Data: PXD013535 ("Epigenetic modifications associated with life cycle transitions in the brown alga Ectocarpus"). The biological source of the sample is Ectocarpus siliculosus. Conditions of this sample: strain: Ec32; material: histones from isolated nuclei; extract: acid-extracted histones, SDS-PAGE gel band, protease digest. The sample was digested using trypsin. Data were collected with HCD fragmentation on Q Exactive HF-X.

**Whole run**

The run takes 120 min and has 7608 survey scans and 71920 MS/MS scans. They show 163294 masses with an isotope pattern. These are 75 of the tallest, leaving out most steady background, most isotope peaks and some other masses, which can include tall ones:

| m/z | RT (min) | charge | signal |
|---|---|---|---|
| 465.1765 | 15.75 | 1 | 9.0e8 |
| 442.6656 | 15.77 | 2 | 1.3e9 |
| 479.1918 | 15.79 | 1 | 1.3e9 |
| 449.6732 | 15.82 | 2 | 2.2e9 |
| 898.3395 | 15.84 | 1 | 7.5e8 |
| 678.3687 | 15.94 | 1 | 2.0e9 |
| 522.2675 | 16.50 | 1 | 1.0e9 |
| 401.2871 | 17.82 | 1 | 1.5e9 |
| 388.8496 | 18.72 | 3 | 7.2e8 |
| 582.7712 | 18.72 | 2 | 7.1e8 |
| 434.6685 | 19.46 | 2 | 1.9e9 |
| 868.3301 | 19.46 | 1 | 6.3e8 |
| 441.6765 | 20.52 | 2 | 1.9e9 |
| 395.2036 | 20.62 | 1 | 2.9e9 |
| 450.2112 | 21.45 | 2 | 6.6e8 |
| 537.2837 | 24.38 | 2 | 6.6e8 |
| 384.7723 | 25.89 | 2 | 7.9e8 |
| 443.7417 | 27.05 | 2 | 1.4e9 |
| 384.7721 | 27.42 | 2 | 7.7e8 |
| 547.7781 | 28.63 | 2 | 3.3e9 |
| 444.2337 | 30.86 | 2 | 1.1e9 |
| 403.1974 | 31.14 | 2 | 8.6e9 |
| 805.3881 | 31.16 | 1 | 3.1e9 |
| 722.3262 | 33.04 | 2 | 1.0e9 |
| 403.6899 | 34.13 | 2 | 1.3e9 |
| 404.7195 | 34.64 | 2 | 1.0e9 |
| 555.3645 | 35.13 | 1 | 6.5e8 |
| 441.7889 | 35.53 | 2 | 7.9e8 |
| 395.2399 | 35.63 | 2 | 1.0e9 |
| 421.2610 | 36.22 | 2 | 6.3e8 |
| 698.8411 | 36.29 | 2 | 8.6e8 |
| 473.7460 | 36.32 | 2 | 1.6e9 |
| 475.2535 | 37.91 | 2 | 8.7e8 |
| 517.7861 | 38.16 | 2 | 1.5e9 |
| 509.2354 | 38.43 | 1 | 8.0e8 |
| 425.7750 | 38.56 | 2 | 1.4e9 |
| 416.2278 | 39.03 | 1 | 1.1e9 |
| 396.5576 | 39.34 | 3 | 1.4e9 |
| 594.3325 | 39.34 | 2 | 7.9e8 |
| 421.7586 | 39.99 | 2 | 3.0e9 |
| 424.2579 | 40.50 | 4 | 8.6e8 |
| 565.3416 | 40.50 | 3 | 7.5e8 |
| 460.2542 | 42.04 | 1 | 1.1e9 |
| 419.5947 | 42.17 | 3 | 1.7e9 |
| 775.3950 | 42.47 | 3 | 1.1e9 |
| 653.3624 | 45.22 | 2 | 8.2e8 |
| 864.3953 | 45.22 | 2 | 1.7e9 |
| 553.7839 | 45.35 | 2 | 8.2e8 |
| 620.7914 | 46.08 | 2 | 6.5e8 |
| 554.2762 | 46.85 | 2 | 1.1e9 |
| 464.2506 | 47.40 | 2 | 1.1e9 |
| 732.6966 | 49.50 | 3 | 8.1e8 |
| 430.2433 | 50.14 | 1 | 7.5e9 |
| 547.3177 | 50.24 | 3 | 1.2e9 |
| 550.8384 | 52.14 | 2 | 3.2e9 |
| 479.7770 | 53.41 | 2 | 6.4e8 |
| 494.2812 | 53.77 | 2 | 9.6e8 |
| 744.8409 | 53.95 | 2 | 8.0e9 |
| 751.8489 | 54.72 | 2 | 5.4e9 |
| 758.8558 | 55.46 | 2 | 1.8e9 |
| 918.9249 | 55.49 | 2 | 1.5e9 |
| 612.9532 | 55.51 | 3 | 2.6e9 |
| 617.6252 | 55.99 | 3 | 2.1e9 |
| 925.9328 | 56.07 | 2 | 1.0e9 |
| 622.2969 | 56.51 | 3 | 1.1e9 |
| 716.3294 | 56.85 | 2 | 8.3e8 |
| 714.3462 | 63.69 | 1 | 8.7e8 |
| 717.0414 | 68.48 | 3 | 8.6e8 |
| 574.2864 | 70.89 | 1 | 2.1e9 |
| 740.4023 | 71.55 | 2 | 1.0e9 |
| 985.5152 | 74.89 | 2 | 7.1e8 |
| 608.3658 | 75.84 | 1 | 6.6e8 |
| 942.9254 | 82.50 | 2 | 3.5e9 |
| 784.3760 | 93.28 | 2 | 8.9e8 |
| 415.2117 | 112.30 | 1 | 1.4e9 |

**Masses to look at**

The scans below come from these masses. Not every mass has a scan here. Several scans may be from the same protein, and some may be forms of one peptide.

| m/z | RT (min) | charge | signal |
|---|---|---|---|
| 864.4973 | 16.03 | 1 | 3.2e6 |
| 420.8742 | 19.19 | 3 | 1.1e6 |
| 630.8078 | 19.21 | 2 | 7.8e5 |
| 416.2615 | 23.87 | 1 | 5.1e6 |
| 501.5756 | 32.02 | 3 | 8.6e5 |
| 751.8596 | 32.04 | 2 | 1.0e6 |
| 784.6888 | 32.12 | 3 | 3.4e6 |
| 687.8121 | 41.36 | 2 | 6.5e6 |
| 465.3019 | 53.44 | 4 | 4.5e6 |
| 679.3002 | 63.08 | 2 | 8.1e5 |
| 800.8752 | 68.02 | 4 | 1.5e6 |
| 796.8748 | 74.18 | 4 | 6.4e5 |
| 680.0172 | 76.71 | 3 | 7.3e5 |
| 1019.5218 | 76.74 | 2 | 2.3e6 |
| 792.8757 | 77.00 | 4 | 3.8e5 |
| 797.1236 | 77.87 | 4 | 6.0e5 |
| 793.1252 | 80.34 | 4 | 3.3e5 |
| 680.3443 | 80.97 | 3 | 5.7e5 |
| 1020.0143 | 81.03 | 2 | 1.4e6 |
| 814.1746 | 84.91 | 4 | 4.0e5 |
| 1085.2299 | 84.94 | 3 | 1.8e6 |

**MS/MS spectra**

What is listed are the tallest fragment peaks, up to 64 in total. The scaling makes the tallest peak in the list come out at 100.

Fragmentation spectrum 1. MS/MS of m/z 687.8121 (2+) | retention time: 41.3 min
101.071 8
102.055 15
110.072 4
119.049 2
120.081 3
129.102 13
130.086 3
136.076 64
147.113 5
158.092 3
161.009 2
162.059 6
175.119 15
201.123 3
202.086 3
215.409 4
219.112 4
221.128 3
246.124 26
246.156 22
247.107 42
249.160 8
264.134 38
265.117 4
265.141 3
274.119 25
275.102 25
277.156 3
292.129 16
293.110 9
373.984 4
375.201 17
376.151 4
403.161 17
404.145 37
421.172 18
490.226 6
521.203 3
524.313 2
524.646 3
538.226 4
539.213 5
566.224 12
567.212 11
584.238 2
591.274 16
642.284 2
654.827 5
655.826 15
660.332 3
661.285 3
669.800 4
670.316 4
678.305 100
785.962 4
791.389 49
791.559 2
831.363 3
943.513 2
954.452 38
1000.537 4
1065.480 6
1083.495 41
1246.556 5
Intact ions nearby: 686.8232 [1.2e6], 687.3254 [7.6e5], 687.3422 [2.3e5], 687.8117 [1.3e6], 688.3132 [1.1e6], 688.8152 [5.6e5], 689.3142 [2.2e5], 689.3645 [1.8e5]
Assignment: QYEYISTDEAR (almost certain, 99%)
Protein: alkaline phosphatase (Esi_0002_0097, D7FQ12)
Ion assignments:
101.071 8 a1
102.055 15 imm E
110.072 4 ?
119.049 2 ?
120.081 3 ?
129.102 13 ?
130.086 3 ?
136.076 64 imm Y
147.113 5 ?
158.092 3 y1-NH3
161.009 2 ?
162.059 6 ?
175.119 15 y1
201.123 3 int(IS)
202.086 3 ?
215.409 4 ?
219.112 4 ?
221.128 3 ?
246.124 26 ?
246.156 22 y2
247.107 42 ?
249.160 8 int(YI-CO)
264.134 38 a2
265.117 4 int(YE-CO)
265.141 3 ?
274.119 25 b2-H2O
275.102 25 b2-NH3
277.156 3 int(YI)
292.129 16 b2
293.110 9 int(YE)
373.984 4 ?
375.201 17 y3
376.151 4 ?
403.161 17 b3-H2O
404.145 37 b3-NH3
421.172 18 b3
490.226 6 y4
521.203 3 ?
524.313 2 ?
524.646 3 ?
538.226 4 ?
539.213 5 ?
566.224 12 b4-H2O
567.212 11 b4-NH3
584.238 2 b4
591.274 16 y5
642.284 2 ?
654.827 5 ?
655.826 15 ?
660.332 3 ?
661.285 3 y6-NH3
669.800 4 ?
670.316 4 ?
678.305 100 y6
785.962 4 ?
791.389 49 y7
791.559 2 ?
831.363 3 ?
943.513 2 ?
954.452 38 y8
1000.537 4 ?
1065.480 6 y9-H2O
1083.495 41 y9
1246.556 5 y10

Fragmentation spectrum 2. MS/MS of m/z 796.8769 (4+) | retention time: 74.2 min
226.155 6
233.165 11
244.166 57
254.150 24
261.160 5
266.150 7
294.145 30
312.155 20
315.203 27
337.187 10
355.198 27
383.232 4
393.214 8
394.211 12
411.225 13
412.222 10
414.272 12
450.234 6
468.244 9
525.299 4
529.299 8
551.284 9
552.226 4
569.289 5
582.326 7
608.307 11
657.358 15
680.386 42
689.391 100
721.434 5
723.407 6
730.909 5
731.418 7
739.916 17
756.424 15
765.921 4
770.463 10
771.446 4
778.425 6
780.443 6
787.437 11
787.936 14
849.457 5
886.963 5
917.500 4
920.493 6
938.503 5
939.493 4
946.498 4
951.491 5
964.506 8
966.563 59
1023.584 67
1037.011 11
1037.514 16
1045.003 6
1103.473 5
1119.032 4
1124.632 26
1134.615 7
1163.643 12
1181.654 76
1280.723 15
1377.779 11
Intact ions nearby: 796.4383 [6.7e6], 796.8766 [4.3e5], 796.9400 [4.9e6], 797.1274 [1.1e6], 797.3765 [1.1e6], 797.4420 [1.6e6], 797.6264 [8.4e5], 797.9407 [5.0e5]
Assignment: LFQGQMNGGYGDEFELSHEKM[+15.9949]PWAGLVK (about even, 55%); LFQGQM[+15.9949]NGGYGDEFELSHEKMPWAGLVK (less likely, 5%)
These differ only in where the modification sits.
Protein: alkaline phosphatase (Esi_0002_0097, D7FQ12), if the peptide is right
Ion assignments, taking the likeliest candidate:
226.155 6 ?
233.165 11 a2
244.166 57 y5++
254.150 24 ?
261.160 5 b2
266.150 7 ?
294.145 30 ?
312.155 20 ?
315.203 27 ?
337.187 10 ?
355.198 27 ?
383.232 4 ?
393.214 8 ?
394.211 12 ?
411.225 13 ?
412.222 10 ?
414.272 12 ?
450.234 6 ?
468.244 9 ?
525.299 4 ?
529.299 8 ?
551.284 9 ?
552.226 4 ?
569.289 5 ?
582.326 7 ?
608.307 11 ?
657.358 15 ?
680.386 42 ?
689.391 100 ?
721.434 5 ?
723.407 6 ?
730.909 5 ?
731.418 7 ?
739.916 17 ?
756.424 15 ?
765.921 4 ?
770.463 10 y7
771.446 4 ?
778.425 6 ?
780.443 6 ?
787.437 11 ?
787.936 14 ?
849.457 5 ?
886.963 5 ?
917.500 4 y8
920.493 6 ?
938.503 5 ?
939.493 4 ?
946.498 4 ?
951.491 5 ?
964.506 8 ?
966.563 59 ?
1023.584 67 ?
1037.011 11 ?
1037.514 16 ?
1045.003 6 y18++
1103.473 5 ?
1119.032 4 ?
1124.632 26 ?
1134.615 7 ?
1163.643 12 ?
1181.654 76 ?
1280.723 15 ?
1377.779 11 ?

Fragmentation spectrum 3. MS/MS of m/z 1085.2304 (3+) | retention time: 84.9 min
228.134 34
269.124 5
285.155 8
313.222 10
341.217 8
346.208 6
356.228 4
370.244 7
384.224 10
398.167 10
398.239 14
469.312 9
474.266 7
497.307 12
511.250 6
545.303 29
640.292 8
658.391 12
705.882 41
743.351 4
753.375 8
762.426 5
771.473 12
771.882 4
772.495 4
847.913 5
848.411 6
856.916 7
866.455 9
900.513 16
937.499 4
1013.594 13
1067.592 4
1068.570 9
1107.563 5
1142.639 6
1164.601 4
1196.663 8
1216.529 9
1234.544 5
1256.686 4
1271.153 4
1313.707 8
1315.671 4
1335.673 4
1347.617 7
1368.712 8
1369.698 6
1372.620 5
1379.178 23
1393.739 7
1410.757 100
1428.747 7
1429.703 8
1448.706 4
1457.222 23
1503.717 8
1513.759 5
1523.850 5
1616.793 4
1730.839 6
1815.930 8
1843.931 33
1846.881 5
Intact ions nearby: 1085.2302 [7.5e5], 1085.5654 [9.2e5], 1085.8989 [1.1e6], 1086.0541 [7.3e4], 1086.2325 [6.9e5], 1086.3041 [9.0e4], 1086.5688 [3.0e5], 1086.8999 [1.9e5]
Assignment: AGVIGVSEDVIR[+14.0157]GDC[+57.0215]STLPGNELELIAQQAK (almost certain, 98%)
Protein: alkaline phosphatase (Esi_0002_0097, D7FQ12)
Ion assignments:
228.134 34 b3
269.124 5 int(PGN)
285.155 8 ?
313.222 10 a4
341.217 8 b4
346.208 6 y3
356.228 4 ?
370.244 7 a5
384.224 10 ?
398.167 10 int(PGNE)
398.239 14 b5
469.312 9 a6
474.266 7 y4
497.307 12 b6
511.250 6 int(PGNEL)
545.303 29 y5
640.292 8 int(PGNELE)
658.391 12 y6
705.882 41 y13++
743.351 4 ?
753.375 8 ?
762.426 5 y14++
771.473 12 y7
771.882 4 b15++
772.495 4 ?
847.913 5 ?
848.411 6 ?
856.916 7 b17-H2O++
866.455 9 ?
900.513 16 y8
937.499 4 ?
1013.594 13 y9
1067.592 4 ?
1068.570 9 ?
1107.563 5 y20++
1142.639 6 y10
1164.601 4 ?
1196.663 8 ?
1216.529 9 ?
1234.544 5 ?
1256.686 4 y11
1271.153 4 y23++
1313.707 8 y12
1315.671 4 ?
1335.673 4 y24++
1347.617 7 ?
1368.712 8 ?
1369.698 6 ?
1372.620 5 ?
1379.178 23 y25++
1393.739 7 y13-NH3
1410.757 100 y13
1428.747 7 ?
1429.703 8 ?
1448.706 4 y27-NH3++
1457.222 23 y27++
1503.717 8 ?
1513.759 5 y28++
1523.850 5 y14
1616.793 4 ?
1730.839 6 b17
1815.930 8 a18
1843.931 33 b18
1846.881 5 ?

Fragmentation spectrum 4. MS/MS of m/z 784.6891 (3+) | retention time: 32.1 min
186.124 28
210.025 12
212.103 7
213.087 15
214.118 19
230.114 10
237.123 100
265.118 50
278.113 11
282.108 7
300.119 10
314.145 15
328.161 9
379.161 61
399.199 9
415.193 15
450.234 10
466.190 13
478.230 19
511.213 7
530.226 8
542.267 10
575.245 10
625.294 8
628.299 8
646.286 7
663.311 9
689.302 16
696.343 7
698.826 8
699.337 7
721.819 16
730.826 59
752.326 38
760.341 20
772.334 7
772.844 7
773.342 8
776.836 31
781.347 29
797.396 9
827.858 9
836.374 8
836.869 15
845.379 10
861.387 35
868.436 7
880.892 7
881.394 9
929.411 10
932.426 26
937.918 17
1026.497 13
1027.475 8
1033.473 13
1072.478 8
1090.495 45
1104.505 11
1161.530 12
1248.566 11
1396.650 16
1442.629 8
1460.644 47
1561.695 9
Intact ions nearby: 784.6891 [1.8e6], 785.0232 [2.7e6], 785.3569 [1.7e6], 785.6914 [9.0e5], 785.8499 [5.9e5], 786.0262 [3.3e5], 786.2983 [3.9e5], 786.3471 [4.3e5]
Assignment: TYNVNAQTPDSAGTATAM[+15.9949]NSGHK (almost certain, 99%)
Protein: alkaline phosphatase (Esi_0002_0097, D7FQ12)
Ion assignments:
186.124 28 int(NV-CO)
210.025 12 ?
212.103 7 int(QT-H2O)
213.087 15 int(PD)
214.118 19 int(NV)
230.114 10 int(QT)
237.123 100 a2
265.118 50 b2
278.113 11 int(YN)
282.108 7 int(PDS-H2O)
300.119 10 int(PDS)
314.145 15 int(NAQ)
328.161 9 int(NVN)
379.161 61 b3
399.199 9 int(NVNA)
415.193 15 int(NAQT)
450.234 10 a4
466.190 13 ?
478.230 19 b4
511.213 7 ?
530.226 8 ?
542.267 10 y5
575.245 10 b5-NH3
625.294 8 ?
628.299 8 ?
646.286 7 b6-NH3
663.311 9 b6
689.302 16 y6
696.343 7 y7-CH4SO
698.826 8 y15-CH4SO++
699.337 7 ?
721.819 16 y15-H2O++
730.826 59 y15++
752.326 38 ?
760.341 20 y7
772.334 7 ?
772.844 7 ?
773.342 8 ?
776.836 31 ?
781.347 29 y16++
797.396 9 ?
827.858 9 ?
836.374 8 y17-H2O++
836.869 15 y17-NH3++
845.379 10 y17++
861.387 35 y8
868.436 7 ?
880.892 7 y18++
881.394 9 y18++ isotope
929.411 10 y19-NH3++
932.426 26 y9
937.918 17 y19++
1026.497 13 y11-CH4SO
1027.475 8 ?
1033.473 13 y10
1072.478 8 y11-H2O
1090.495 45 y11
1104.505 11 b10
1161.530 12 y12
1248.566 11 y13
1396.650 16 y15-CH4SO
1442.629 8 y15-H2O
1460.644 47 y15
1561.695 9 y16

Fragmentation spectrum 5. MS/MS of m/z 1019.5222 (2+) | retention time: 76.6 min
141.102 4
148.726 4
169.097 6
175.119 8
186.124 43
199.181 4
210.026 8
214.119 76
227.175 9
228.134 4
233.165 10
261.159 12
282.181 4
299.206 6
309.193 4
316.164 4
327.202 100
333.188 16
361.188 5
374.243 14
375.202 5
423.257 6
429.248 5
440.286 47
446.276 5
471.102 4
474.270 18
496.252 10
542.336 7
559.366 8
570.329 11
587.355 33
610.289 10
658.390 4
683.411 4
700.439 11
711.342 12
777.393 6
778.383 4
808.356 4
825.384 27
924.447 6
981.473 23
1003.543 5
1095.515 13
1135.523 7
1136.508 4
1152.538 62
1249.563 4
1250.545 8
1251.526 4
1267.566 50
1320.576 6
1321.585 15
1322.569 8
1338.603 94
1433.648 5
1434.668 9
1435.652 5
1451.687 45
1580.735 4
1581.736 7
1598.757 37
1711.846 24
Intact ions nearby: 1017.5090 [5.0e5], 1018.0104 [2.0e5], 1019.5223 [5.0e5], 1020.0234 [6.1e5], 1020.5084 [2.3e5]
Assignment: NVILFIADGNGVNTNYGTR (almost certain, 99%)
Protein: alkaline phosphatase (Esi_0002_0097, D7FQ12)
Ion assignments:
141.102 4 ?
148.726 4 ?
169.097 6 ?
175.119 8 y1
186.124 43 a2
199.181 4 int(IL-CO)
210.026 8 ?
214.119 76 b2
227.175 9 int(IL)
228.134 4 ?
233.165 10 int(LF-CO)
261.159 12 int(LF)
282.181 4 ?
299.206 6 a3
309.193 4 b3-H2O
316.164 4 y3-NH3
327.202 100 b3
333.188 16 y3
361.188 5 ?
374.243 14 int(ILF)
375.202 5 ?
423.257 6 b4-NH3
429.248 5 ?
440.286 47 b4
446.276 5 ?
471.102 4 ?
474.270 18 ?
496.252 10 y4
542.336 7 ?
559.366 8 ?
570.329 11 b5-NH3
587.355 33 b5
610.289 10 y5
658.390 4 ?
683.411 4 b6-NH3
700.439 11 b6
711.342 12 y6
777.393 6 ?
778.383 4 ?
808.356 4 y7-NH3
825.384 27 y7
924.447 6 y8
981.473 23 y9
1003.543 5 ?
1095.515 13 y10
1135.523 7 y11-NH3
1136.508 4 ?
1152.538 62 y11
1249.563 4 y12-H2O
1250.545 8 y12-NH3
1251.526 4 ?
1267.566 50 y12
1320.576 6 ?
1321.585 15 y13-NH3
1322.569 8 ?
1338.603 94 y13
1433.648 5 ?
1434.668 9 y14-NH3
1435.652 5 ?
1451.687 45 y14
1580.735 4 y15-H2O
1581.736 7 y15-NH3
1598.757 37 y15
1711.846 24 y16

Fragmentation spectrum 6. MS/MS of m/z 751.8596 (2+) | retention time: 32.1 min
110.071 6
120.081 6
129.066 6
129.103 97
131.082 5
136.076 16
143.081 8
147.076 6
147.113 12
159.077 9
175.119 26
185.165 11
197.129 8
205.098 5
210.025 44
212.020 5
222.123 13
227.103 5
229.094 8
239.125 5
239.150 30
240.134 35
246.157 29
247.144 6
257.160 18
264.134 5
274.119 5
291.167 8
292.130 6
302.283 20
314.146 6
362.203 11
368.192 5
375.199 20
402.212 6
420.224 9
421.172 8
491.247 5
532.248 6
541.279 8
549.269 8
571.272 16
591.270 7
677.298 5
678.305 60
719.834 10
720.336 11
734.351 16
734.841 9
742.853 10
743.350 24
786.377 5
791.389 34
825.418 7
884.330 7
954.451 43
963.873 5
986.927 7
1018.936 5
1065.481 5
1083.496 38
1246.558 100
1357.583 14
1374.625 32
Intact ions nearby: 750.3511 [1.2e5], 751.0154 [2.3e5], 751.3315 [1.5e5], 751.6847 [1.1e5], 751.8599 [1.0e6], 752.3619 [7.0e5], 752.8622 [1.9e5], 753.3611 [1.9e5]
Compared with scan 1, this peptide measures about 128.10 Da heavier. Shared peaks include that scan's y2, y3, y5, y6, y7, y8, y9 and y10. Moved by the same mass: that scan's b2 to 420.224 (b3 here), b3 to 549.269 (b4 here).
Assignment: KQYEYISTDEAR (almost certain, 99%)
Protein: alkaline phosphatase (Esi_0002_0097, D7FQ12)
Ion assignments:
110.071 6 ?
120.081 6 ?
129.066 6 ?
129.103 97 ?
131.082 5 ?
136.076 16 imm Y
143.081 8 ?
147.076 6 ?
147.113 12 ?
159.077 9 ?
175.119 26 y1
185.165 11 ?
197.129 8 ?
205.098 5 ?
210.025 44 ?
212.020 5 ?
222.123 13 ?
227.103 5 ?
229.094 8 ?
239.125 5 ?
239.150 30 b2-H2O
240.134 35 b2-NH3
246.157 29 y2
247.144 6 ?
257.160 18 b2
264.134 5 int(QY-CO)
274.119 5 ?
291.167 8 ?
292.130 6 int(QY)
302.283 20 ?
314.146 6 ?
362.203 11 ?
368.192 5 ?
375.199 20 y3
402.212 6 b3-H2O
420.224 9 b3
421.172 8 int(QYE)
491.247 5 ?
532.248 6 ?
541.279 8 ?
549.269 8 b4
571.272 16 ?
591.270 7 y5
677.298 5 ?
678.305 60 y6
719.834 10 ?
720.336 11 ?
734.351 16 ?
734.841 9 ?
742.853 10 prec-H2O++
743.350 24 prec-NH3++
786.377 5 ?
791.389 34 y7
825.418 7 b6
884.330 7 ?
954.451 43 y8
963.873 5 ?
986.927 7 ?
1018.936 5 ?
1065.481 5 y9-H2O
1083.496 38 y9
1246.558 100 y10
1357.583 14 y11-NH3
1374.625 32 y11

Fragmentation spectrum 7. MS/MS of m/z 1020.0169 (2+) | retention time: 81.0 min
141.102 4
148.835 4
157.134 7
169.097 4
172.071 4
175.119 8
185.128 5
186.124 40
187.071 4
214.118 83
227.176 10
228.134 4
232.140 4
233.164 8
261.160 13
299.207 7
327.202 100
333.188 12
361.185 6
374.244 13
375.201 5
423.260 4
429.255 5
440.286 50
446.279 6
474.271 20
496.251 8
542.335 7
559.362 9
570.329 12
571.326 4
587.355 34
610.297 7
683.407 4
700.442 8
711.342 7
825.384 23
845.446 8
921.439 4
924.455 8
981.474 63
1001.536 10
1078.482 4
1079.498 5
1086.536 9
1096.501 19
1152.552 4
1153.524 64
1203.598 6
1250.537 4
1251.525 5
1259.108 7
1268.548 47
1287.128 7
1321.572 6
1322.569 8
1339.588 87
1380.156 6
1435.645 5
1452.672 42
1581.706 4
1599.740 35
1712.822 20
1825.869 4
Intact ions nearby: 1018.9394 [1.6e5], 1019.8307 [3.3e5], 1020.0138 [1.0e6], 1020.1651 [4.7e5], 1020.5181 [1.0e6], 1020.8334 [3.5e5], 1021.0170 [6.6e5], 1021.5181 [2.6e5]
Relative to scan 5, the neutral mass is about 0.99 Da heavier. The peaks in common include scan 5's y1, y3, y4, y5, y6, y7, y8 and y9. Moved by the same mass: scan 5's y10 to 1096.501, y11 to 1153.524, y12 to 1268.548, y13 to 1339.588, y14 to 1452.672.
Assignment: NVILFIADGN[+0.9840]GVNTNYGTR (almost certain, 99%)
Protein: alkaline phosphatase (Esi_0002_0097, D7FQ12)
Ion assignments:
141.102 4 ?
148.835 4 ?
157.134 7 int(IA-CO)
169.097 4 ?
172.071 4 ?
175.119 8 y1
185.128 5 int(IA)
186.124 40 a2
187.071 4 int(AD)
214.118 83 b2
227.176 10 int(IL)
228.134 4 ?
232.140 4 ?
233.164 8 int(LF-CO)
261.160 13 int(LF)
299.207 7 a3
327.202 100 b3
333.188 12 y3
361.185 6 ?
374.244 13 int(ILF)
375.201 5 ?
423.260 4 b4-NH3
429.255 5 ?
440.286 50 b4
446.279 6 ?
474.271 20 ?
496.251 8 y4
542.335 7 ?
559.362 9 a5
570.329 12 b5-NH3
571.326 4 ?
587.355 34 b5
610.297 7 y5
683.407 4 b6-NH3
700.442 8 b6
711.342 7 y6
825.384 23 y7
845.446 8 ?
921.439 4 ?
924.455 8 y8
981.474 63 y9
1001.536 10 ?
1078.482 4 y10-H2O
1079.498 5 ?
1086.536 9 ?
1096.501 19 y10
1152.552 4 ?
1153.524 64 y11
1203.598 6 ?
1250.537 4 y12-H2O
1251.525 5 y12-NH3
1259.108 7 ?
1268.548 47 y12
1287.128 7 ?
1321.572 6 y13-H2O
1322.569 8 y13-NH3
1339.588 87 y13
1380.156 6 ?
1435.645 5 y14-NH3
1452.672 42 y14
1581.706 4 ?
1599.740 35 y15
1712.822 20 y16
1825.869 4 ?

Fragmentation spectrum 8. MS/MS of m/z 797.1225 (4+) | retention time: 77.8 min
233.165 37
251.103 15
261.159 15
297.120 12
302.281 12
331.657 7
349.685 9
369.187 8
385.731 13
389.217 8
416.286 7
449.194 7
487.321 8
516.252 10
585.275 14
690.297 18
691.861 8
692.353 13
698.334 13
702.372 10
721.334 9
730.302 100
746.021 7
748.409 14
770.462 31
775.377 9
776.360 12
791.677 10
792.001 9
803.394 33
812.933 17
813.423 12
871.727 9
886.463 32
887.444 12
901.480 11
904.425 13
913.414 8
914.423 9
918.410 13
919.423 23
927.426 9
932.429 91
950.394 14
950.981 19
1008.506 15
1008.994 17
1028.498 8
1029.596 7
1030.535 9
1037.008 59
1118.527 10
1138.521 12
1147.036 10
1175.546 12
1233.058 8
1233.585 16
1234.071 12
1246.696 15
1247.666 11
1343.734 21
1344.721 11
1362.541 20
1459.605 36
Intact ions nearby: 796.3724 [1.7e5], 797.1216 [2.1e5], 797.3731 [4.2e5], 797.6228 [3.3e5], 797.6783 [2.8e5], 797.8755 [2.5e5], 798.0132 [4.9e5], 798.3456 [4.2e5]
Assignment: LFQGQM[+15.9949]N[+0.9840]GGYGDEFELSHEKMPWAGLVK (highly likely, 95%)
Protein: alkaline phosphatase (Esi_0002_0097, D7FQ12)
Ion assignments:
233.165 37 a2
251.103 15 ?
261.159 15 b2
297.120 12 ?
302.281 12 ?
331.657 7 ?
349.685 9 ?
369.187 8 ?
385.731 13 y7++
389.217 8 b3
416.286 7 y4
449.194 7 ?
487.321 8 y5
516.252 10 ?
585.275 14 ?
690.297 18 ?
691.861 8 y12++
692.353 13 ?
698.334 13 ?
702.372 10 ?
721.334 9 b6
730.302 100 ?
746.021 7 y19+++
748.409 14 y13++
770.462 31 y7
775.377 9 ?
776.360 12 ?
791.677 10 ?
792.001 9 ?
803.394 33 ?
812.933 17 y14++
813.423 12 ?
871.727 9 ?
886.463 32 y15++
887.444 12 ?
901.480 11 y8
904.425 13 ?
913.414 8 ?
914.423 9 ?
918.410 13 ?
919.423 23 ?
927.426 9 ?
932.429 91 ?
950.394 14 b9
950.981 19 y16++
1008.506 15 y17++
1008.994 17 ?
1028.498 8 y18-NH3++
1029.596 7 y9
1030.535 9 ?
1037.008 59 y18++
1118.527 10 y19++
1138.521 12 y20-NH3++
1147.036 10 y20++
1175.546 12 y21++
1233.058 8 y22++
1233.585 16 ?
1234.071 12 ?
1246.696 15 ?
1247.666 11 ?
1343.734 21 ?
1344.721 11 ?
1362.541 20 ?
1459.605 36 ?

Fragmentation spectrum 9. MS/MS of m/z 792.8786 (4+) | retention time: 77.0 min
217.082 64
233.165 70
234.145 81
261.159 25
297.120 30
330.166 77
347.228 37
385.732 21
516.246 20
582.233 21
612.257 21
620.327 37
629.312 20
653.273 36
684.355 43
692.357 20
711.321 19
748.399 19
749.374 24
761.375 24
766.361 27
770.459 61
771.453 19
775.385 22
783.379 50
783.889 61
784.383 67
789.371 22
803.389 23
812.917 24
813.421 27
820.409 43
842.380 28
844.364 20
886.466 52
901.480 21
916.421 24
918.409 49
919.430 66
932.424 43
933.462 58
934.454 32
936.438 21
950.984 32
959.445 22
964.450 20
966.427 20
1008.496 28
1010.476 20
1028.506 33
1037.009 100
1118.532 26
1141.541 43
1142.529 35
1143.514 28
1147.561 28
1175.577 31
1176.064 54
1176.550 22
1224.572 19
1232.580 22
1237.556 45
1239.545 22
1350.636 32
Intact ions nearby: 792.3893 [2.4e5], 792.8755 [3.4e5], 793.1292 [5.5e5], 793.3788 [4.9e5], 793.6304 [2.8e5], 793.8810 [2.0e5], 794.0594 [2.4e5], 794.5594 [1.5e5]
Relative to scan 8, this peptide measures about 16.98 Da lighter. Shared peaks include scan 8's y8, y13++, y14++, y15++, y16++, y17++, y18++ and y19++.
Assignment: LFQGQMNGGYGDEFELSHEKMPWAGLVK (highly likely, 90%)
Protein: alkaline phosphatase (Esi_0002_0097, D7FQ12)
Ion assignments:
217.082 64 ?
233.165 70 a2
234.145 81 ?
261.159 25 b2
297.120 30 ?
330.166 77 int(ELS)
347.228 37 ?
385.732 21 y7++
516.246 20 ?
582.233 21 ?
612.257 21 ?
620.327 37 ?
629.312 20 ?
653.273 36 ?
684.355 43 ?
692.357 20 ?
711.321 19 ?
748.399 19 y13++
749.374 24 ?
761.375 24 ?
766.361 27 ?
770.459 61 y7
771.453 19 ?
775.385 22 ?
783.379 50 ?
783.889 61 ?
784.383 67 ?
789.371 22 ?
803.389 23 ?
812.917 24 y14++
813.421 27 y14++ isotope
820.409 43 ?
842.380 28 ?
844.364 20 ?
886.466 52 y15++
901.480 21 y8
916.421 24 ?
918.409 49 b24+++
919.430 66 ?
932.424 43 ?
933.462 58 ?
934.454 32 ?
936.438 21 ?
950.984 32 y16++
959.445 22 ?
964.450 20 ?
966.427 20 ?
1008.496 28 y17++
1010.476 20 ?
1028.506 33 y18-NH3++
1037.009 100 y18++
1118.532 26 y19++
1141.541 43 ?
1142.529 35 ?
1143.514 28 ?
1147.561 28 ?
1175.577 31 y21++
1176.064 54 ?
1176.550 22 ?
1224.572 19 ?
1232.580 22 y22++
1237.556 45 ?
1239.545 22 b22-H2O++
1350.636 32 ?

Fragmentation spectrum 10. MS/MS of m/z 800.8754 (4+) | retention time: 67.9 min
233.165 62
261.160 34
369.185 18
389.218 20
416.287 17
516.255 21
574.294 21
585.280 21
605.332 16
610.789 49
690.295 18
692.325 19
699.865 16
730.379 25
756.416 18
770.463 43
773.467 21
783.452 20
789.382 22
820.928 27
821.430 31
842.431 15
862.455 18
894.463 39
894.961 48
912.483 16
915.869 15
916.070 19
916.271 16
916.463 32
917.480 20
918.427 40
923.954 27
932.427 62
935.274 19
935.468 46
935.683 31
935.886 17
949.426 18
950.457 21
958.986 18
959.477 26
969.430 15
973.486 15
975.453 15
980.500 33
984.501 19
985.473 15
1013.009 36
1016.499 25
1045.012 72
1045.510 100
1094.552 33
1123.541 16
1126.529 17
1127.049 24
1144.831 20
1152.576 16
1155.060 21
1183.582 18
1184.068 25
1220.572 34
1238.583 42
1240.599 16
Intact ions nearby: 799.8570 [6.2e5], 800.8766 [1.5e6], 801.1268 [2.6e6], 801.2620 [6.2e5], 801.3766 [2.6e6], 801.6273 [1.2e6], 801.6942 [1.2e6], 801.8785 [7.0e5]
Compared with scan 8, this peptide measures about 15.01 Da heavier. Recurring here: scan 8's b2, b3, y4 and y7.
Assignment: LFQGQM[+15.9949]NGGYGDEFELSHEKM[+15.9949]PWAGLVK (almost certain, 99%)
Protein: alkaline phosphatase (Esi_0002_0097, D7FQ12)
Ion assignments:
233.165 62 a2
261.160 34 b2
369.185 18 ?
389.218 20 b3
416.287 17 y4
516.255 21 ?
574.294 21 b5
585.280 21 ?
605.332 16 ?
610.789 49 ?
690.295 18 ?
692.325 19 ?
699.865 16 y12++
730.379 25 ?
756.416 18 y13++
770.463 43 y7
773.467 21 ?
783.452 20 ?
789.382 22 y21+++
820.928 27 y14++
821.430 31 y14++ isotope
842.431 15 ?
862.455 18 ?
894.463 39 y15++
894.961 48 y15++ isotope
912.483 16 ?
915.869 15 ?
916.070 19 ?
916.271 16 ?
916.463 32 ?
917.480 20 y8
918.427 40 ?
923.954 27 ?
932.427 62 ?
935.274 19 ?
935.468 46 ?
935.683 31 ?
935.886 17 ?
949.426 18 b9
950.457 21 y16-NH3++
958.986 18 y16++
959.477 26 ?
969.430 15 ?
973.486 15 ?
975.453 15 ?
980.500 33 ?
984.501 19 y17-CH4SO++
985.473 15 ?
1013.009 36 y18-CH4SO++
1016.499 25 y17++
1045.012 72 y18++
1045.510 100 y18++ isotope
1094.552 33 ?
1123.541 16 ?
1126.529 17 y19++
1127.049 24 ?
1144.831 20 ?
1152.576 16 ?
1155.060 21 y20++
1183.582 18 y21++
1184.068 25 ?
1220.572 34 ?
1238.583 42 ?
1240.599 16 y22++

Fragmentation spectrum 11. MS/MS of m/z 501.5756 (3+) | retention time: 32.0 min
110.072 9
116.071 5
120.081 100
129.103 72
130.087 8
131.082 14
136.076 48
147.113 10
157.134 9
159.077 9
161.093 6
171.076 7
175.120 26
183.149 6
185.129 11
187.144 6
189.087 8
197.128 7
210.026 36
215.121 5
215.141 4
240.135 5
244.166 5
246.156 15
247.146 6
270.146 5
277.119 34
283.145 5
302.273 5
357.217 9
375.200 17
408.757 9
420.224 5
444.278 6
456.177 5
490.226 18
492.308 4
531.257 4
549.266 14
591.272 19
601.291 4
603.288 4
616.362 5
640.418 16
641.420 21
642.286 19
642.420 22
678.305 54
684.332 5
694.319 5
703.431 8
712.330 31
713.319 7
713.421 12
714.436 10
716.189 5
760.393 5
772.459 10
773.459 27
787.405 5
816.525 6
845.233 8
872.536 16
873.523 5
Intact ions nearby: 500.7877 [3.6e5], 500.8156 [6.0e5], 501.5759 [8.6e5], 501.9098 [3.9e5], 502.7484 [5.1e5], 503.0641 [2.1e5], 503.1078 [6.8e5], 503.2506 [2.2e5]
Same neutral mass as scan 6, in a different charge state and at about the same time. Shared peaks include scan 6's b3, b4, y1, y2, y3, y5 and y6.
Assignment: KQYEYISTDEAR (almost certain, 99%)
Protein: alkaline phosphatase (Esi_0002_0097, D7FQ12)
Ion assignments:
110.072 9 ?
116.071 5 ?
120.081 100 ?
129.103 72 ?
130.087 8 ?
131.082 14 ?
136.076 48 imm Y
147.113 10 ?
157.134 9 ?
159.077 9 ?
161.093 6 ?
171.076 7 ?
175.120 26 y1
183.149 6 ?
185.129 11 ?
187.144 6 ?
189.087 8 ?
197.128 7 ?
210.026 36 ?
215.121 5 ?
215.141 4 ?
240.135 5 b2-NH3
244.166 5 ?
246.156 15 y2
247.146 6 ?
270.146 5 ?
277.119 34 ?
283.145 5 ?
302.273 5 ?
357.217 9 ?
375.200 17 y3
408.757 9 ?
420.224 5 b3
444.278 6 ?
456.177 5 int(YEY)
490.226 18 y4
492.308 4 ?
531.257 4 b4-H2O
549.266 14 b4
591.272 19 y5
601.291 4 ?
603.288 4 ?
616.362 5 ?
640.418 16 ?
641.420 21 ?
642.286 19 ?
642.420 22 ?
678.305 54 y6
684.332 5 a5
694.319 5 b5-H2O
703.431 8 ?
712.330 31 b5
713.319 7 ?
713.421 12 ?
714.436 10 ?
716.189 5 ?
760.393 5 ?
772.459 10 ?
773.459 27 ?
787.405 5 ?
816.525 6 ?
845.233 8 ?
872.536 16 ?
873.523 5 ?

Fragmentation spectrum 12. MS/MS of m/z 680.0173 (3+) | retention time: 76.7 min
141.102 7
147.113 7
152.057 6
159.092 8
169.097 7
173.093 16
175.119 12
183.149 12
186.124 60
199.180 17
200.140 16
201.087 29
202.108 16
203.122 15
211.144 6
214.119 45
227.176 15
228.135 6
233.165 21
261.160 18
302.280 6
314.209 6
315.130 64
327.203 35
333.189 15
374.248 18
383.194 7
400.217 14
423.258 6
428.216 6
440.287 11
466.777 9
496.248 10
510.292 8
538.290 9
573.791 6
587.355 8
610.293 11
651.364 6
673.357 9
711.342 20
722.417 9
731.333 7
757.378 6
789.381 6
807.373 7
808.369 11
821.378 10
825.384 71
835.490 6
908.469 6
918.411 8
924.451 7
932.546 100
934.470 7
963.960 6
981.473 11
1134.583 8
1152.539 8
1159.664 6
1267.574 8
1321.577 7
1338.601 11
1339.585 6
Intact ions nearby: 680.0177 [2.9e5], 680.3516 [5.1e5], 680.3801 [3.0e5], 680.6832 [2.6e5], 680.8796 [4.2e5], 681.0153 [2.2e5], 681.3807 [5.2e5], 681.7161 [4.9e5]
Same neutral mass as scan 5, in a different charge state and at about the same time. The peaks in common include scan 5's y5, y6, y7, y8, y9, y11, y12 and y13.
Assignment: NVILFIADGNGVNTNYGTR (almost certain, 99%)
Protein: alkaline phosphatase (Esi_0002_0097, D7FQ12)
Ion assignments:
141.102 7 ?
147.113 7 ?
152.057 6 ?
159.092 8 ?
169.097 7 ?
173.093 16 ?
175.119 12 y1
183.149 12 ?
186.124 60 a2
199.180 17 ?
200.140 16 ?
201.087 29 ?
202.108 16 ?
203.122 15 ?
211.144 6 ?
214.119 45 b2
227.176 15 ?
228.135 6 ?
233.165 21 ?
261.160 18 ?
302.280 6 ?
314.209 6 ?
315.130 64 ?
327.203 35 b3
333.189 15 y3
374.248 18 ?
383.194 7 ?
400.217 14 ?
423.258 6 b4-NH3
428.216 6 ?
440.287 11 b4
466.777 9 ?
496.248 10 y4
510.292 8 ?
538.290 9 ?
573.791 6 ?
587.355 8 b5
610.293 11 y5
651.364 6 ?
673.357 9 ?
711.342 20 y6
722.417 9 ?
731.333 7 ?
757.378 6 ?
789.381 6 ?
807.373 7 y7-H2O
808.369 11 ?
821.378 10 ?
825.384 71 y7
835.490 6 ?
908.469 6 ?
918.411 8 ?
924.451 7 y8
932.546 100 ?
934.470 7 ?
963.960 6 ?
981.473 11 y9
1134.583 8 ?
1152.539 8 y11
1159.664 6 ?
1267.574 8 y12
1321.577 7 y13-NH3
1338.601 11 y13
1339.585 6 ?

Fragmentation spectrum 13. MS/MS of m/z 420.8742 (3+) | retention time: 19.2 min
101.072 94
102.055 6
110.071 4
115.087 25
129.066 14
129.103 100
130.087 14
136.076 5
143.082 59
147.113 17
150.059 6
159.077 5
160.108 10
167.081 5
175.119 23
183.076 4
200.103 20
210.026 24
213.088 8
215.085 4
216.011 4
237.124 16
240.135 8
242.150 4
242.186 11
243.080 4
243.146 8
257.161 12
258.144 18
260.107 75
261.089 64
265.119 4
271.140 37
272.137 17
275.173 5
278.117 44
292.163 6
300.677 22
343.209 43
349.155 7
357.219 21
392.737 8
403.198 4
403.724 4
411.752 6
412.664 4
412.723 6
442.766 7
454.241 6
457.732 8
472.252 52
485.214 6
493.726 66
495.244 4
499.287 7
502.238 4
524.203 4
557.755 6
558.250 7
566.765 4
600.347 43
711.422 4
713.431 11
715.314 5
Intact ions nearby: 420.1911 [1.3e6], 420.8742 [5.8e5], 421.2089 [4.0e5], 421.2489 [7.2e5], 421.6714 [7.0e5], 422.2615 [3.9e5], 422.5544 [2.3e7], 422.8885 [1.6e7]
Assignment: RDWRAEGDQK (highly likely, 90%)
Protein: alkaline phosphatase (Esi_0002_0097, D7FQ12)
Ion assignments:
101.072 94 imm Q
102.055 6 imm E
110.071 4 ?
115.087 25 ?
129.066 14 ?
129.103 100 y1-H2O
130.087 14 y1-NH3
136.076 5 ?
143.082 59 ?
147.113 17 y1
150.059 6 ?
159.077 5 ?
160.108 10 ?
167.081 5 ?
175.119 23 ?
183.076 4 ?
200.103 20 ?
210.026 24 ?
213.088 8 ?
215.085 4 ?
216.011 4 ?
237.124 16 ?
240.135 8 ?
242.150 4 ?
242.186 11 ?
243.080 4 ?
243.146 8 ?
257.161 12 y2-H2O
258.144 18 y2-NH3
260.107 75 ?
261.089 64 ?
265.119 4 ?
271.140 37 ?
272.137 17 b2
275.173 5 y2
278.117 44 ?
292.163 6 ?
300.677 22 ?
343.209 43 ?
349.155 7 ?
357.219 21 ?
392.737 8 ?
403.198 4 ?
403.724 4 ?
411.752 6 ?
412.664 4 ?
412.723 6 ?
442.766 7 ?
454.241 6 ?
457.732 8 ?
472.252 52 ?
485.214 6 b8-NH3++
493.726 66 b8++
495.244 4 y8++
499.287 7 ?
502.238 4 ?
524.203 4 ?
557.755 6 b9++
558.250 7 y5-H2O
566.765 4 ?
600.347 43 ?
711.422 4 ?
713.431 11 ?
715.314 5 ?

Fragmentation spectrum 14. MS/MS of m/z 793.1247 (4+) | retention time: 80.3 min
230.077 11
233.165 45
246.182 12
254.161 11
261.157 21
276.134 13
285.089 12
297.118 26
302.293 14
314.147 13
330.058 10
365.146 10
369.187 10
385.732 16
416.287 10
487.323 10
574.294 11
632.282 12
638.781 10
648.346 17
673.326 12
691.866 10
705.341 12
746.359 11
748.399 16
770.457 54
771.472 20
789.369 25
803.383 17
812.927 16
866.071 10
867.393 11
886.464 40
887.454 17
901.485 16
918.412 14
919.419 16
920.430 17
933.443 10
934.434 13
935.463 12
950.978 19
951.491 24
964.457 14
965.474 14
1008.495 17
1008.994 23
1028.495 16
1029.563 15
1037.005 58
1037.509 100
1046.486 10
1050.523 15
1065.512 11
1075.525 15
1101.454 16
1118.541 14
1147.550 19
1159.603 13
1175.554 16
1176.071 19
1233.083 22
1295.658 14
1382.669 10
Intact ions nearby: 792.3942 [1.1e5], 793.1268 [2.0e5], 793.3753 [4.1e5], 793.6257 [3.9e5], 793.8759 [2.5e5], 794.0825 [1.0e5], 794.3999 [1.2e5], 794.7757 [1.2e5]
Compared with scan 9, the neutral mass is about 0.98 Da heavier. Shared peaks include that scan's y13++, y14++, y15++, y16++, y17++, y18++, y19++ and y21++. Shifted by that mass, divided by the ion's charge: scan 9's y22++ to 1233.083.
Assignment: LFQGQMN[+0.9840]GGYGDEFELSHEKMPWAGLVK (highly likely, 95%)
Protein: alkaline phosphatase (Esi_0002_0097, D7FQ12)
Ion assignments:
230.077 11 int(N[+0.9840]GG)
233.165 45 a2
246.182 12 y2
254.161 11 ?
261.157 21 b2
276.134 13 int(FQ)
285.089 12 ?
297.118 26 ?
302.293 14 ?
314.147 13 int(QGQ)
330.058 10 ?
365.146 10 ?
369.187 10 ?
385.732 16 y7++
416.287 10 y4
487.323 10 y5
574.294 11 b5
632.282 12 ?
638.781 10 ?
648.346 17 y11++
673.326 12 ?
691.866 10 y12++
705.341 12 b6
746.359 11 ?
748.399 16 y13++
770.457 54 y7
771.472 20 ?
789.369 25 ?
803.383 17 ?
812.927 16 y14++
866.071 10 y23+++
867.393 11 ?
886.464 40 y15++
887.454 17 ?
901.485 16 y8
918.412 14 ?
919.419 16 ?
920.430 17 ?
933.443 10 ?
934.434 13 ?
935.463 12 ?
950.978 19 y16++
951.491 24 ?
964.457 14 ?
965.474 14 ?
1008.495 17 y17++
1008.994 23 y17++ isotope
1028.495 16 y18-NH3++
1029.563 15 ?
1037.005 58 y18++
1037.509 100 y18++ isotope
1046.486 10 ?
1050.523 15 ?
1065.512 11 ?
1075.525 15 ?
1101.454 16 ?
1118.541 14 y19++
1147.550 19 ?
1159.603 13 ?
1175.554 16 y21++
1176.071 19 ?
1233.083 22 y22++
1295.658 14 ?
1382.669 10 ?

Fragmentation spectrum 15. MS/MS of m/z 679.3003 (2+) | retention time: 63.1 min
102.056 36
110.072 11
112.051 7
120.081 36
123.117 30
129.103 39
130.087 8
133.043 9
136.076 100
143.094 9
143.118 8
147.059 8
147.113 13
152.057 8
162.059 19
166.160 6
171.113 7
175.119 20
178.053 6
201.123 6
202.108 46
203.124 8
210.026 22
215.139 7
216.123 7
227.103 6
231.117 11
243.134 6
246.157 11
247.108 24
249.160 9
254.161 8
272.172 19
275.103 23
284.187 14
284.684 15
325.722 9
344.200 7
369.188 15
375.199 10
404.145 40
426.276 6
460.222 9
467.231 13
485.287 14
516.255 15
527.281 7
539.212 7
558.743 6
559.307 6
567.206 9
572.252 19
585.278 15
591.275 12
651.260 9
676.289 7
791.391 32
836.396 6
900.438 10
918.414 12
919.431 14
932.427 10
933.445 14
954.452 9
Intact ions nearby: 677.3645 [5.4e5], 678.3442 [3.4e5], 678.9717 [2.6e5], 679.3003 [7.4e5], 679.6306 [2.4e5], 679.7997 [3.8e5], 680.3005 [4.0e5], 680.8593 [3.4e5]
Against scan 1, the neutral mass is about 17.02 Da lighter. Shared peaks include that scan's y1, y2, y3, y5, y7 and y8. Shifted by that mass: that scan's b2 to 275.103, b3 to 404.145, b4 to 567.206.
Assignment: [-17.0265]-QYEYISTDEAR (almost certain, 99%)
Protein: alkaline phosphatase (Esi_0002_0097, D7FQ12)
Ion assignments:
102.056 36 imm E
110.072 11 ?
112.051 7 ?
120.081 36 ?
123.117 30 ?
129.103 39 ?
130.087 8 ?
133.043 9 ?
136.076 100 imm Y
143.094 9 ?
143.118 8 ?
147.059 8 ?
147.113 13 ?
152.057 8 ?
162.059 19 ?
166.160 6 ?
171.113 7 ?
175.119 20 y1
178.053 6 ?
201.123 6 ?
202.108 46 ?
203.124 8 ?
210.026 22 ?
215.139 7 ?
216.123 7 ?
227.103 6 ?
231.117 11 ?
243.134 6 ?
246.157 11 y2
247.108 24 a2
249.160 9 ?
254.161 8 ?
272.172 19 ?
275.103 23 b2
284.187 14 ?
284.684 15 ?
325.722 9 ?
344.200 7 ?
369.188 15 ?
375.199 10 y3
404.145 40 b3
426.276 6 ?
460.222 9 ?
467.231 13 ?
485.287 14 ?
516.255 15 ?
527.281 7 ?
539.212 7 a4
558.743 6 ?
559.307 6 ?
567.206 9 b4
572.252 19 ?
585.278 15 ?
591.275 12 y5
651.260 9 ?
676.289 7 ?
791.391 32 y7
836.396 6 ?
900.438 10 ?
918.414 12 ?
919.431 14 ?
932.427 10 ?
933.445 14 ?
954.452 9 y8

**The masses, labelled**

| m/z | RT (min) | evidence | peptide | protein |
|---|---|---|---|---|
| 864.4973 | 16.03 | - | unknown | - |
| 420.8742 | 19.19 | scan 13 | RDWRAEGDQK | alkaline phosphatase (D7FQ12) |
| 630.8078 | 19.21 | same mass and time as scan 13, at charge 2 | RDWRAEGDQK | alkaline phosphatase (D7FQ12) |
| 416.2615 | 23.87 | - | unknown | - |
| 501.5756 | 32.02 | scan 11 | KQYEYISTDEAR | alkaline phosphatase (D7FQ12) |
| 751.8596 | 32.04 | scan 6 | KQYEYISTDEAR | alkaline phosphatase (D7FQ12) |
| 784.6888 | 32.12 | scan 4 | TYNVNAQTPDSAGTATAM[+15.9949]NSGHK | alkaline phosphatase (D7FQ12) |
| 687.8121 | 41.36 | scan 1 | QYEYISTDEAR | alkaline phosphatase (D7FQ12) |
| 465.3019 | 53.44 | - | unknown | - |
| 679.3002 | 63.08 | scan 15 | [-17.0265]-QYEYISTDEAR | alkaline phosphatase (D7FQ12) |
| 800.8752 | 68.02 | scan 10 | LFQGQM[+15.9949]NGGYGDEFELSHEKM[+15.9949]PWAGLVK | alkaline phosphatase (D7FQ12) |
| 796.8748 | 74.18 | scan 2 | LFQGQMNGGYGDEFELSHEKM[+15.9949]PWAGLVK (uncertain) | alkaline phosphatase (D7FQ12), if the peptide is right |
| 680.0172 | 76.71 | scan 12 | NVILFIADGNGVNTNYGTR | alkaline phosphatase (D7FQ12) |
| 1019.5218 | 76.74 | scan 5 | NVILFIADGNGVNTNYGTR | alkaline phosphatase (D7FQ12) |
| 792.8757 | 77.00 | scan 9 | LFQGQMNGGYGDEFELSHEKMPWAGLVK | alkaline phosphatase (D7FQ12) |
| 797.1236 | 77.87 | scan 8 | LFQGQM[+15.9949]N[+0.9840]GGYGDEFELSHEKMPWAGLVK | alkaline phosphatase (D7FQ12) |
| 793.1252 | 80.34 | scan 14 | LFQGQMN[+0.9840]GGYGDEFELSHEKMPWAGLVK | alkaline phosphatase (D7FQ12) |
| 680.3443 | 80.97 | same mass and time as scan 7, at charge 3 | NVILFIADGN[+0.9840]GVNTNYGTR | alkaline phosphatase (D7FQ12) |
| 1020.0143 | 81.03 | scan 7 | NVILFIADGN[+0.9840]GVNTNYGTR | alkaline phosphatase (D7FQ12) |
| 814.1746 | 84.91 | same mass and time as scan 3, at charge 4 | AGVIGVSEDVIR[+14.0157]GDC[+57.0215]STLPGNELELIAQQAK | alkaline phosphatase (D7FQ12) |
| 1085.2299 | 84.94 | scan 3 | AGVIGVSEDVIR[+14.0157]GDC[+57.0215]STLPGNELELIAQQAK | alkaline phosphatase (D7FQ12) |

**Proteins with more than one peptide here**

- Scans 1, 3, 4, 5, 6, 7, 8, 9, 10, 11, 12, 13, 14 and 15: 7 peptides of alkaline phosphatase (Esi_0002_0097, D7FQ12). These scans cover residues 21-30, 36-117 and 120-150 of its 511 residues. Scan 2 may belong here too.